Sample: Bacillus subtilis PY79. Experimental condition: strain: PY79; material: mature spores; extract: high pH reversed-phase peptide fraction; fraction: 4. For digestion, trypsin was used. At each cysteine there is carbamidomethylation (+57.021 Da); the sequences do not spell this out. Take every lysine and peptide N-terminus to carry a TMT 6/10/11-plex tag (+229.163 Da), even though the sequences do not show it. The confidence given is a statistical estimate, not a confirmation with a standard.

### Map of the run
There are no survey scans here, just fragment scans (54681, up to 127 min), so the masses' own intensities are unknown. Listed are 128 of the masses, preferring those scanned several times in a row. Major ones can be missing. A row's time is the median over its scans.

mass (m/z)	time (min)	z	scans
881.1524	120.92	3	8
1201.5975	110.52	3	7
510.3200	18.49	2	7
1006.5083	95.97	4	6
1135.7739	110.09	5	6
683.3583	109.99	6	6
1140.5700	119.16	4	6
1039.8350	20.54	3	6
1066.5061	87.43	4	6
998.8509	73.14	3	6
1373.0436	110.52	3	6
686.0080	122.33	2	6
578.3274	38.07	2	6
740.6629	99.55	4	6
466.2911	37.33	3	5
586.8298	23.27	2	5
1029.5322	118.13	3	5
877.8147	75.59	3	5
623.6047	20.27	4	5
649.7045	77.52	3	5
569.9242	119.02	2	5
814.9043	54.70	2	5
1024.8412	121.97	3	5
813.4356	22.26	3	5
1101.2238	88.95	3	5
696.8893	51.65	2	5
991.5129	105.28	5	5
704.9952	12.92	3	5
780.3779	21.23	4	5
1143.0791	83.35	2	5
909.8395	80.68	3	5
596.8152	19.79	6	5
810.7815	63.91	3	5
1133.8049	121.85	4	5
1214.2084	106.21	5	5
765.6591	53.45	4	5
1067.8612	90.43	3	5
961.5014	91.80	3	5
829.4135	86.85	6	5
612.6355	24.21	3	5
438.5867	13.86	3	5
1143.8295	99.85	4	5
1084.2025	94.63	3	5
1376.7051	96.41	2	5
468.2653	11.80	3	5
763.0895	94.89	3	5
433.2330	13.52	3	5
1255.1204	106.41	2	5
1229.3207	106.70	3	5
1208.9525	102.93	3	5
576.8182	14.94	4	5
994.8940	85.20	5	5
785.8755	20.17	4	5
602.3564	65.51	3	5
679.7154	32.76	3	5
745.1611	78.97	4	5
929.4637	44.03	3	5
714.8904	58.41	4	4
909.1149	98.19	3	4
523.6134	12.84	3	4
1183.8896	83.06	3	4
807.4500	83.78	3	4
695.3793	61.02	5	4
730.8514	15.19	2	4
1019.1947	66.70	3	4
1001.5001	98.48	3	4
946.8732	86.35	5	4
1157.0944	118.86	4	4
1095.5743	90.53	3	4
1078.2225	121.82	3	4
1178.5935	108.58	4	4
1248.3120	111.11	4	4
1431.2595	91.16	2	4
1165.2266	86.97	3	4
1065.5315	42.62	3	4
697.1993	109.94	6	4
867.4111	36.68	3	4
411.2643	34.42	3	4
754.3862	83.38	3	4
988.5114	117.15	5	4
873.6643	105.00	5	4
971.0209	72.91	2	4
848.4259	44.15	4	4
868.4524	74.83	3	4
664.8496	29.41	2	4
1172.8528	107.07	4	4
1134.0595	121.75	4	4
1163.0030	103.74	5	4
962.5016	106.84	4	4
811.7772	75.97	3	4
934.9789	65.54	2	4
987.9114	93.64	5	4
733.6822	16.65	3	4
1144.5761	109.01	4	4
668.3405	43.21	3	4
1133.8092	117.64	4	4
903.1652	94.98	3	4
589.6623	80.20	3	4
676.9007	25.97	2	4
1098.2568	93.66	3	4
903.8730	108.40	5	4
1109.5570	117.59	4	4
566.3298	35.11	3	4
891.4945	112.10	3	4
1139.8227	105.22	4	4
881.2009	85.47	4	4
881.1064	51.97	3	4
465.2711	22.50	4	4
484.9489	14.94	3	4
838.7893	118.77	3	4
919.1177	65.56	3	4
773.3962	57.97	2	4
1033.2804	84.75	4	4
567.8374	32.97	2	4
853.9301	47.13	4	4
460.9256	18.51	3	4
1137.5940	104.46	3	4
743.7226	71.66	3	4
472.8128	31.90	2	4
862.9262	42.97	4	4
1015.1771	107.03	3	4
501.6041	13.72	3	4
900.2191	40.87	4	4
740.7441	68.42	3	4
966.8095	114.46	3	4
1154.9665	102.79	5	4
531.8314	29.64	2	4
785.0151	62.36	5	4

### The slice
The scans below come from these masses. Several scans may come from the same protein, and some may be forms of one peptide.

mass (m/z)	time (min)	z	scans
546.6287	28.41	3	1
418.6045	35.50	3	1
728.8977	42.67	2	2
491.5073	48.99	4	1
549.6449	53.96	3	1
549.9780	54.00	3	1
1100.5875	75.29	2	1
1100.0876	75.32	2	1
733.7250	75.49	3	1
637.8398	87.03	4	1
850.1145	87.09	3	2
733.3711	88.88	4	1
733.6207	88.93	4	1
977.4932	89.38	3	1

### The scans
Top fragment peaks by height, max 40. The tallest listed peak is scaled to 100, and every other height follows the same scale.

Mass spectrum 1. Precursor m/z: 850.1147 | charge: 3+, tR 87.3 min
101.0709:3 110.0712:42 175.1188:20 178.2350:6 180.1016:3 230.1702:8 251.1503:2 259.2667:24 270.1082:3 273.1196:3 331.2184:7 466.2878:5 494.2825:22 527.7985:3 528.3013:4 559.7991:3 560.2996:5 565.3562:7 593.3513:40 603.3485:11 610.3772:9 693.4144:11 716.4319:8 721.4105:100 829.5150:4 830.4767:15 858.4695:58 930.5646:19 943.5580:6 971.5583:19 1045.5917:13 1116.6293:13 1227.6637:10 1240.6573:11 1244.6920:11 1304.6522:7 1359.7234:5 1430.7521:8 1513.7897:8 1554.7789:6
Candidates, best first:
  TYVQHLM(+15.99)ADQADTLISILDR: secure
Marked peaks: 101.0709 (imm(Q)), 110.0712 (imm(H)), 175.1188 (y1), 230.1702 (whole tag), 251.1503 (int(HL)), 273.1196 (y2-NH3), 331.2184 (b1), 466.2878 (a2), 494.2825 (b2), 559.7991 (b7++), 565.3562 (a3), 593.3513 (b3), 603.3485 (y5), 693.4144 (a4), 716.4319 (y6), 721.4105 (b4), 829.5150 (y7), 830.4767 (a5), 858.4695 (b5), 930.5646 (y8), 943.5580 (a6), 971.5583 (b6), 1045.5917 (y9), 1116.6293 (y10), 1227.6637 (y11-NH3), 1240.6573 (b9-CH4SO), 1244.6920 (y11), 1304.6522 (b9), 1359.7234 (y12), 1430.7521 (y13), 1513.7897 (y14-CH4SO), 1554.7789 (b12-CH4SO)

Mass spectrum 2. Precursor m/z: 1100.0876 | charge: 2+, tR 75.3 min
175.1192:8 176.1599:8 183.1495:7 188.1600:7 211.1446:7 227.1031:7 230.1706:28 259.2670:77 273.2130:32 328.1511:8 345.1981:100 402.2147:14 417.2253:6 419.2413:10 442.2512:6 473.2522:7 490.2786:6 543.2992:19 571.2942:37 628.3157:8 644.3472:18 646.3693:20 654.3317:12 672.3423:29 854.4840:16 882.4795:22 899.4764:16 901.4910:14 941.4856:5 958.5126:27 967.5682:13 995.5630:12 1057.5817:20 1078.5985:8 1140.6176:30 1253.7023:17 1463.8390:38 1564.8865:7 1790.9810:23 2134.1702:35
Candidates, best first:
  DPETPIIM(+15.99)VGPGTGVAPFR: secure
Marked peaks: 175.1192 (y1), 183.1495 (int(PI-CO)), 211.1446 (int(PI)), 227.1031 (int(PE)), 230.1706 (whole tag), 328.1511 (int(PET)), 345.1981 (b1), 402.2147 (y3-NH3), 419.2413 (y3), 442.2512 (b2), 473.2522 (y4-NH3), 490.2786 (y4), 543.2992 (a3), 571.2942 (b3), 644.3472 (a4), 646.3693 (y6), 654.3317 (b4-H2O), 672.3423 (b4), 854.4840 (a6), 882.4795 (b6), 901.4910 (y9), 941.4856 (y10-NH3), 958.5126 (y10), 967.5682 (a7), 995.5630 (b7), 1057.5817 (y11), 1078.5985 (b8-CH4SO), 1140.6176 (y12-CH4SO), 1253.7023 (y13-CH4SO), 1463.8390 (y15-CH4SO), 1564.8865 (y16-CH4SO), 1790.9810 (y18-CH4SO)

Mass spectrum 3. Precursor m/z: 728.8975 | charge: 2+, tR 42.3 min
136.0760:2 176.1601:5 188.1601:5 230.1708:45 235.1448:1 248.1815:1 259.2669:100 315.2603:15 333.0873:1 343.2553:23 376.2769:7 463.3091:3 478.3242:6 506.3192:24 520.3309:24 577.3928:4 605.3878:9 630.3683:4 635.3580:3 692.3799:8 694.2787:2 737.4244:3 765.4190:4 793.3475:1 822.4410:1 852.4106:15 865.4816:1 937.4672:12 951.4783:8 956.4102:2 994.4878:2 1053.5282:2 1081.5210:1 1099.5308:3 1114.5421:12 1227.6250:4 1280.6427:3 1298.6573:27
Candidates, best first:
  LYVCGDGSK: secure
Marked peaks: 136.0760 (imm(Y)), 230.1708 (whole tag), 315.2603 (a1), 333.0873 (int(CGD)), 343.2553 (b1), 376.2769 (y1), 463.3091 (y2), 478.3242 (a2), 506.3192 (b2), 520.3309 (y3), 577.3928 (a3), 605.3878 (b3), 635.3580 (y4), 692.3799 (y5), 737.4244 (a4), 765.4190 (b4), 822.4410 (b5), 852.4106 (y6), 937.4672 (b6), 951.4783 (y7), 994.4878 (b7), 1053.5282 (a8), 1081.5210 (b8), 1114.5421 (y8)

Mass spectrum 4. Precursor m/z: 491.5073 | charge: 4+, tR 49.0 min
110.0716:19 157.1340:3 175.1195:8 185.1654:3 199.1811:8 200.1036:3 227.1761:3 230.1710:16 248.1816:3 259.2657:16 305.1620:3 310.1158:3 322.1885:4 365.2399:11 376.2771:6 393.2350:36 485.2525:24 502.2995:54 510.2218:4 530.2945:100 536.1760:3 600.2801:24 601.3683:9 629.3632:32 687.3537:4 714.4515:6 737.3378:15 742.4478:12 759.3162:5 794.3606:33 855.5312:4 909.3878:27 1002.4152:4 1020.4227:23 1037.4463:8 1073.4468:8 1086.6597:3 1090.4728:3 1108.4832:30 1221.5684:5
Candidates, best first:
  YHVIIAQDGHDYFR: secure
Marked peaks: 110.0716 (imm(H)), 175.1195 (y1), 199.1811 (int(II-CO)), 200.1036 (int(AQ)), 227.1761 (int(II)), 230.1710 (whole tag), 305.1620 (y2-NH3), 310.1158 (int(DGH)), 322.1885 (y2), 365.2399 (a1), 393.2350 (b1), 485.2525 (y3), 502.2995 (a2), 510.2218 (y8-H2O++), 530.2945 (b2), 600.2801 (y4), 601.3683 (a3), 629.3632 (b3), 714.4515 (a4), 737.3378 (y5), 742.4478 (b4), 794.3606 (y6), 855.5312 (b5), 909.3878 (y7), 1020.4227 (y8-NH3), 1037.4463 (y8), 1090.4728 (y9-H2O), 1108.4832 (y9), 1221.5684 (y10)

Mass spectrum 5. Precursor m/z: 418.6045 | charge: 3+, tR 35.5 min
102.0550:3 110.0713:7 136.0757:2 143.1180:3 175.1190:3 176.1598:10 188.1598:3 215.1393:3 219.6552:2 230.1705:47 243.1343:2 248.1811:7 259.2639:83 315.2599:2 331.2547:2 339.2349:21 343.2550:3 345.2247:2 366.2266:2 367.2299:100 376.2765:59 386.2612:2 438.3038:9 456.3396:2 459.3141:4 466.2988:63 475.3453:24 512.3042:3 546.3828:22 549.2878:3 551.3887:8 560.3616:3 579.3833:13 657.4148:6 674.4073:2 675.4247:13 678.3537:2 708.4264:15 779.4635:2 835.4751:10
Candidates, best first:
  HVLEAVK: secure
Marked peaks: 102.0550 (imm(E)), 110.0713 (imm(H)), 215.1393 (int(LE-CO)), 230.1705 (whole tag), 243.1343 (int(LE)), 339.2349 (a1), 367.2299 (b1), 376.2765 (y1), 438.3038 (a2), 466.2988 (b2), 475.3453 (y2), 546.3828 (y3), 551.3887 (a3), 579.3833 (b3), 657.4148 (y4-H2O), 675.4247 (y4), 708.4264 (b4), 779.4635 (b5)

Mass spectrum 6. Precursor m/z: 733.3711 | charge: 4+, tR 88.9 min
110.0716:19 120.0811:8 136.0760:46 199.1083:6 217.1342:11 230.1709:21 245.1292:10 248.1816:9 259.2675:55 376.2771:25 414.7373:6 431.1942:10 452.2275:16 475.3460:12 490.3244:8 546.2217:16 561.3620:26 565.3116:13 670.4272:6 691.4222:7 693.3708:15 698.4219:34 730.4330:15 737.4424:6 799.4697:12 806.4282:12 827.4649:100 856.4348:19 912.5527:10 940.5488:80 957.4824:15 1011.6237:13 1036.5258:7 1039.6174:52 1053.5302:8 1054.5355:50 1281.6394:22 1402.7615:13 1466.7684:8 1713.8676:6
Candidates, best first:
  FIAHELVPFADDEYPTYQIGYGR: secure
Marked peaks: 110.0716 (imm(H)), 120.0811 (imm(F)), 136.0760 (imm(Y)), 199.1083 (int(PT)), 217.1342 (int(PF-CO)), 230.1709 (whole tag), 245.1292 (int(PF)), 431.1942 (int(PFAD)), 452.2275 (y4), 490.3244 (b2), 546.2217 (int(PFADD)), 561.3620 (b3), 565.3116 (y5), 670.4272 (a4), 693.3708 (y6), 698.4219 (b4), 799.4697 (a5), 827.4649 (b5), 856.4348 (y7), 912.5527 (a6), 940.5488 (b6), 957.4824 (y8), 1011.6237 (a7), 1036.5258 (y9-H2O), 1039.6174 (b7), 1054.5355 (y9), 1713.8676 (b13)

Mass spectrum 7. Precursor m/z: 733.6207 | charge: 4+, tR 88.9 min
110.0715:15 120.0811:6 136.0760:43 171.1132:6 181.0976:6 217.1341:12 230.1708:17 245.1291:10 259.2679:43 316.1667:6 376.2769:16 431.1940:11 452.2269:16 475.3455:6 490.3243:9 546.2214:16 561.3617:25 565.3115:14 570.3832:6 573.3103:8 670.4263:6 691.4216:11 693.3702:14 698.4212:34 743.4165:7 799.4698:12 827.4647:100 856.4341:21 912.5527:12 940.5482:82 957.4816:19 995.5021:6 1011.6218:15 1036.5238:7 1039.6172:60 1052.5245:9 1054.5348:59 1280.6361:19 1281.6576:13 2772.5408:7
Candidates, best first:
  FIAHELVPFADDEYPTYQIGYGR via the M+1 peak: secure
Marked peaks: 110.0715 (imm(H)), 120.0811 (imm(F)), 136.0760 (imm(Y)), 171.1132 (int(IG)), 217.1341 (int(PF-CO)), 230.1708 (whole tag), 245.1291 (int(PF)), 316.1667 (int(PFA)), 431.1940 (int(PFAD)), 452.2269 (y4), 490.3243 (b2), 546.2214 (int(PFADD)), 561.3617 (b3), 565.3115 (y5), 670.4263 (a4), 693.3702 (y6), 698.4212 (b4), 799.4698 (a5), 827.4647 (b5), 856.4341 (y7), 912.5527 (a6), 940.5482 (b6), 957.4816 (y8), 1011.6218 (a7), 1036.5238 (y9-H2O), 1039.6172 (b7), 1054.5348 (y9)

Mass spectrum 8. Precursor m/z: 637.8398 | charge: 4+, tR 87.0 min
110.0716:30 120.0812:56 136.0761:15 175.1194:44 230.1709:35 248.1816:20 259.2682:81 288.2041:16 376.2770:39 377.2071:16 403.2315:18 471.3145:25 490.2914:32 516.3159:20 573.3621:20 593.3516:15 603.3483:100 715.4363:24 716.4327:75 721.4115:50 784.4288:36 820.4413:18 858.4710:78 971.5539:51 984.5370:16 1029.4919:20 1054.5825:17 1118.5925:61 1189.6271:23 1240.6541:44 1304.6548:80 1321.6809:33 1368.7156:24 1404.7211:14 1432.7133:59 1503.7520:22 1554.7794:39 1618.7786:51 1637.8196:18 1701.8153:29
Same neutral mass as scan 1, at another charge and at about the same time. Shared peaks include scan 1's b3, b4, b5, b6, b9, y1, y5 and y6.
Candidates, best first:
  TYVQHLM(+15.99)ADQADTLISILDR: secure
Marked peaks: 110.0716 (imm(H)), 136.0761 (imm(Y)), 175.1194 (y1), 230.1709 (whole tag), 403.2315 (y3), 516.3159 (y4), 593.3516 (b3), 603.3483 (y5), 716.4327 (y6), 721.4115 (b4), 858.4710 (b5), 971.5539 (b6), 1118.5925 (b7), 1189.6271 (b8), 1240.6541 (b9-CH4SO), 1304.6548 (b9), 1368.7156 (b10-CH4SO), 1404.7211 (a10), 1432.7133 (b10), 1503.7520 (b11), 1554.7794 (b12-CH4SO), 1618.7786 (b12), 1701.8153 (b13-H2O)

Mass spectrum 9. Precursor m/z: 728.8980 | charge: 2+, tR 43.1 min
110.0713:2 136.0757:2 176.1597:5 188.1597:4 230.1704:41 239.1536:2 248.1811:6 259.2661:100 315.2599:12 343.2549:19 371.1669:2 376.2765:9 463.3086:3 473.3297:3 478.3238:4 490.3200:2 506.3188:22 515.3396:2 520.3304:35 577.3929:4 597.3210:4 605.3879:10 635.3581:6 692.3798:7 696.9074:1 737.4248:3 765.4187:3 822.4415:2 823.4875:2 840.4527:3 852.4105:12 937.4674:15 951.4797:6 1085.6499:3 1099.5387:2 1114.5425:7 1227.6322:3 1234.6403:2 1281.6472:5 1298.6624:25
Same precursor as scan 3. The peaks in common include that scan's y1, y2, y3, y4, y5, y6, y7 and y8.
Candidates, best first:
  LYVCGDGSK: secure
Marked peaks: 136.0757 (imm(Y)), 230.1704 (whole tag), 315.2599 (a1), 343.2549 (b1), 376.2765 (y1), 463.3086 (y2), 478.3238 (a2), 506.3188 (b2), 520.3304 (y3), 577.3929 (a3), 605.3879 (b3), 635.3581 (y4), 692.3798 (y5), 737.4248 (a4), 765.4187 (b4), 822.4415 (b5), 852.4105 (y6), 937.4674 (b6), 951.4797 (y7), 1114.5425 (y8)

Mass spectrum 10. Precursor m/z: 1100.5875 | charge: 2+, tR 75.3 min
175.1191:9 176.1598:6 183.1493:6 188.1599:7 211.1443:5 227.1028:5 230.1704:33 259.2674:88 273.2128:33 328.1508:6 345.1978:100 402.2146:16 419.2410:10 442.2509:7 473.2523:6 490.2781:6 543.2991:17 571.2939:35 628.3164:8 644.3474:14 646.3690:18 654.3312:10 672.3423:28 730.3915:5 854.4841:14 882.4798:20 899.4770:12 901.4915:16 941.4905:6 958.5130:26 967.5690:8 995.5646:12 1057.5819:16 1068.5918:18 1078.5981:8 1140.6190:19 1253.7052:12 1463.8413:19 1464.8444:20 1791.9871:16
Candidates, best first:
  DPETPIIM(+15.99)VGPGTGVAPFR via the M+1 peak: secure
Marked peaks: 175.1191 (y1), 183.1493 (int(PI-CO)), 211.1443 (int(PI)), 227.1028 (int(PE)), 230.1704 (whole tag), 328.1508 (int(PET)), 345.1978 (b1), 402.2146 (y3-NH3), 419.2410 (y3), 442.2509 (b2), 473.2523 (y4-NH3), 490.2781 (y4), 543.2991 (a3), 571.2939 (b3), 644.3474 (a4), 646.3690 (y6), 654.3312 (b4-H2O), 672.3423 (b4), 730.3915 (y7-NH3), 854.4841 (a6), 882.4798 (b6), 901.4915 (y9), 941.4905 (y10-NH3), 958.5130 (y10), 967.5690 (a7), 995.5646 (b7), 1057.5819 (y11), 1078.5981 (b8-CH4SO), 1140.6190 (y12-CH4SO), 1253.7052 (y13-CH4SO), 1463.8413 (y15-CH4SO), 1464.8444 (y15-CH4SO 13C)

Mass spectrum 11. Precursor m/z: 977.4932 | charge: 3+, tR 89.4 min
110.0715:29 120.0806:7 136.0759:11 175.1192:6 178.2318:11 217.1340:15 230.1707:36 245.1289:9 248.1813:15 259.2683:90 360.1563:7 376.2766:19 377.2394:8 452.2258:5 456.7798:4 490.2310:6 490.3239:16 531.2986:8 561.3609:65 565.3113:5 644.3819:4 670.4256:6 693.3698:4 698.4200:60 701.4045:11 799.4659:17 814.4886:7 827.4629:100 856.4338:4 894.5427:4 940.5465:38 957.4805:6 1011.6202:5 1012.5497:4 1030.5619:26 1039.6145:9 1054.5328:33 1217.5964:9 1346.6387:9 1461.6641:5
Same neutral mass as scan 6, at another charge. Shared peaks include scan 6's b6, b7, y4, y5, y6, y7, y8 and y9.
Candidates, best first:
  FIAHELVPFADDEYPTYQIGYGR: secure
Marked peaks: 110.0715 (imm(H)), 120.0806 (imm(F)), 136.0759 (imm(Y)), 175.1192 (y1), 217.1340 (int(PF-CO)), 230.1707 (whole tag), 245.1289 (int(PF)), 377.2394 (b1), 452.2258 (y4), 490.2310 (int(PTYQ)), 490.3239 (b2), 561.3609 (b3), 565.3113 (y5), 670.4256 (a4), 693.3698 (y6), 698.4200 (b4), 799.4659 (a5), 827.4629 (b5), 856.4338 (y7), 940.5465 (b6), 957.4805 (y8), 1011.6202 (a7), 1039.6145 (b7), 1054.5328 (y9), 1217.5964 (y10), 1346.6387 (y11), 1461.6641 (y12)

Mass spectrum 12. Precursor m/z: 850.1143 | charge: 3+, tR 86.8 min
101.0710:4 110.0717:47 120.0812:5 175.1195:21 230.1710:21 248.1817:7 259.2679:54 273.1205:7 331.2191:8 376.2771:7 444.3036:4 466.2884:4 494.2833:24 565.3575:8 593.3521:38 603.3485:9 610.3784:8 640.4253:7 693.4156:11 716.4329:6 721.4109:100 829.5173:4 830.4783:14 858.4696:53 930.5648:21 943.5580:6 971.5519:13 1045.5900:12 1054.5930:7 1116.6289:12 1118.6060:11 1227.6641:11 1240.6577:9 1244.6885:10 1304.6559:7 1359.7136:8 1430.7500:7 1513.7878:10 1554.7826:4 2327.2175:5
Same precursor as scan 1. The peaks in common include scan 1's y6, y7, y8, y9, y10, y11, y12 and y13.
Candidates, best first:
  TYVQHLM(+15.99)ADQADTLISILDR: secure
Marked peaks: 101.0710 (imm(Q)), 110.0717 (imm(H)), 175.1195 (y1), 230.1710 (whole tag), 273.1205 (y2-NH3), 331.2191 (b1), 466.2884 (a2), 494.2833 (b2), 565.3575 (a3), 593.3521 (b3), 603.3485 (y5), 693.4156 (a4), 716.4329 (y6), 721.4109 (b4), 829.5173 (y7), 830.4783 (a5), 858.4696 (b5), 930.5648 (y8), 943.5580 (a6), 971.5519 (b6), 1045.5900 (y9), 1054.5930 (b7-CH4SO), 1116.6289 (y10), 1227.6641 (y11-NH3), 1240.6577 (b9-CH4SO), 1244.6885 (y11), 1304.6559 (b9), 1359.7136 (y12), 1430.7500 (y13), 1513.7878 (y14-CH4SO), 1554.7826 (b12-CH4SO)

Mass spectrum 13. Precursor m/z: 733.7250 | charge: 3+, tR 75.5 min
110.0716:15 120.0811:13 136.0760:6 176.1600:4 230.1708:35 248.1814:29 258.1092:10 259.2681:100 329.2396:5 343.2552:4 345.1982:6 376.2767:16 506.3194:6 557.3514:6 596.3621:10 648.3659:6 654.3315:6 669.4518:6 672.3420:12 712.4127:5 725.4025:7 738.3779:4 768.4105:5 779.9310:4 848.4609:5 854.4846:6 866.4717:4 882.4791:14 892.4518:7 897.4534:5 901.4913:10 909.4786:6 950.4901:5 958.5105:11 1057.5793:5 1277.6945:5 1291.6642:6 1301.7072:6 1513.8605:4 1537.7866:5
The same neutral mass as scan 2, at another charge and at about the same time. Shared peaks include that scan's b1, b4, b6, y9, y10 and y11.
Candidates, best first:
  DPETPIIM(+15.99)VGPGTGVAPFR: probable
Marked peaks: 120.0811 (imm(F)), 230.1708 (whole tag), 345.1982 (b1), 654.3315 (b4-H2O), 672.3420 (b4), 854.4846 (a6), 882.4791 (b6), 901.4913 (y9), 958.5105 (y10), 1057.5793 (y11)

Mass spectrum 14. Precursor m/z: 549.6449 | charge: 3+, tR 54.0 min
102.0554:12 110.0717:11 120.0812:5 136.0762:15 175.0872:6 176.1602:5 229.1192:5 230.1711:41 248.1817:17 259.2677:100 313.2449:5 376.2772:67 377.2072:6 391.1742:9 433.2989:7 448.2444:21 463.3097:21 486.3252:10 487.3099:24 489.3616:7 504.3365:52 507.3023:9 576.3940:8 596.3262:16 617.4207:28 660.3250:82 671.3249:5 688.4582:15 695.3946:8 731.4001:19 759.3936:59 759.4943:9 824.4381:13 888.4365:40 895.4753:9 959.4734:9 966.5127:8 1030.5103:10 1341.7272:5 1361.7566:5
Candidates, best first:
  M(+15.99)APDVEAALQK: secure
Marked peaks: 102.0554 (imm(E)), 229.1192 (int(VE)), 230.1711 (whole tag), 376.2772 (y1), 377.2072 (b1), 448.2444 (b2), 486.3252 (y2-H2O), 487.3099 (y2-NH3), 504.3365 (y2), 596.3262 (b4-CH4SO), 617.4207 (y3), 660.3250 (b4), 688.4582 (y4), 695.3946 (b5-CH4SO), 731.4001 (a5), 759.3936 (b5), 759.4943 (y5), 824.4381 (b6-CH4SO), 888.4365 (b6), 895.4753 (b7-CH4SO), 959.4734 (b7), 966.5127 (b8-CH4SO), 1030.5103 (b8)

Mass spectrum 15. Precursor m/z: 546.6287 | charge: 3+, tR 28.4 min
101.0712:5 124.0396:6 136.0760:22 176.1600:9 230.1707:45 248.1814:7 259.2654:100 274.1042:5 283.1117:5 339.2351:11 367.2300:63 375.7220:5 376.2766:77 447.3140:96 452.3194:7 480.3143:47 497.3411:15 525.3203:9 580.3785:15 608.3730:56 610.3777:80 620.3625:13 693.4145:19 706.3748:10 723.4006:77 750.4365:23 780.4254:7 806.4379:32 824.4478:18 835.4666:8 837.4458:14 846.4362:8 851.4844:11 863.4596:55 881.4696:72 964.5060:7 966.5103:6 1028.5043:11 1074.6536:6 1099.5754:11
Candidates, best first:
  HLQDTGM(+15.99)YAK: secure
Marked peaks: 101.0712 (imm(Q)), 136.0760 (imm(Y)), 230.1707 (whole tag), 274.1042 (int(DTG)), 339.2351 (a1), 367.2300 (b1), 376.2766 (y1), 447.3140 (y2), 452.3194 (a2), 480.3143 (b2), 580.3785 (a3), 608.3730 (b3), 610.3777 (y3), 693.4145 (y4-CH4SO), 706.3748 (b4-NH3), 723.4006 (b4), 750.4365 (y5-CH4SO), 806.4379 (b5-H2O), 824.4478 (b5), 851.4844 (y6-CH4SO), 863.4596 (b6-H2O), 881.4696 (b6), 964.5060 (b7-CH4SO), 966.5103 (y7-CH4SO), 1028.5043 (b7)

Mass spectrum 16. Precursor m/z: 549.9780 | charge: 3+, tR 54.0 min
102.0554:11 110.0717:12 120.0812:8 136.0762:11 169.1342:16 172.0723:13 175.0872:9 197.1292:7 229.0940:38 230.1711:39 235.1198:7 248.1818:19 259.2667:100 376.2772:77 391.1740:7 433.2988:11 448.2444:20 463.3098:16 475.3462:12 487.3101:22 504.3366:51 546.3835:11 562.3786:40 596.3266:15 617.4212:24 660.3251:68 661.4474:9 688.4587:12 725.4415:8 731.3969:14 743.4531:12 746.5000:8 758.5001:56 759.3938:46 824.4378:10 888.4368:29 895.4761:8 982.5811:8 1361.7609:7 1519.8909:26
Candidates, best first:
  M(+15.99)APDVEAALQK via the M+1 peak: secure
Marked peaks: 102.0554 (imm(E)), 230.1711 (whole tag), 376.2772 (y1), 448.2444 (b2), 487.3101 (y2-NH3), 504.3366 (y2), 596.3266 (b4-CH4SO), 617.4212 (y3), 660.3251 (b4), 688.4587 (y4), 731.3969 (a5), 759.3938 (b5), 824.4378 (b6-CH4SO), 888.4368 (b6), 895.4761 (b7-CH4SO)

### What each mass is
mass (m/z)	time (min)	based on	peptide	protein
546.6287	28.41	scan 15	HLQDTGM(+15.99)YAK	cypD
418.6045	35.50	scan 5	HVLEAVK	yjcH
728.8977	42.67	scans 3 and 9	LYVCGDGSK	cypD
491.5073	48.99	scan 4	YHVIIAQDGHDYFR	yjcH
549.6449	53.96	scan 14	M(+15.99)APDVEAALQK	cypD
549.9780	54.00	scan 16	M(+15.99)APDVEAALQK via the M+1 peak	cypD
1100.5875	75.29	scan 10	DPETPIIM(+15.99)VGPGTGVAPFR via the M+1 peak	cypD (or a close relative)
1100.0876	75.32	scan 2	DPETPIIM(+15.99)VGPGTGVAPFR	cypD (or a close relative)
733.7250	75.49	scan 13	DPETPIIM(+15.99)VGPGTGVAPFR	cypD (or a close relative)
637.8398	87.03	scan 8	TYVQHLM(+15.99)ADQADTLISILDR	cypD
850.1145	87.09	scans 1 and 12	TYVQHLM(+15.99)ADQADTLISILDR	cypD
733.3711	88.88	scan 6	FIAHELVPFADDEYPTYQIGYGR	yjcH
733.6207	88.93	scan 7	FIAHELVPFADDEYPTYQIGYGR via the M+1 peak	yjcH
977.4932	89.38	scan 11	FIAHELVPFADDEYPTYQIGYGR	yjcH

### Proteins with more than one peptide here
- Scans 1, 2, 3, 8, 9, 10, 12, 13, 14, 15 and 16: 5 peptides of Bifunctional cytochrome P450/NADPH--P450 reductase 1 (cypD, O08394). These scans cover residues 906-924, 985-1004, 1008-1027 and 1046-1055 of its 1061 residues. 1 of the peptides could also come from a close relative.
- Scans 4, 5, 6, 7 and 11: 3 peptides of Uncharacterized protein YjcH (yjcH, O31630). These scans cover residues 38-51, 101-123 and 159-165 of its 240 residues.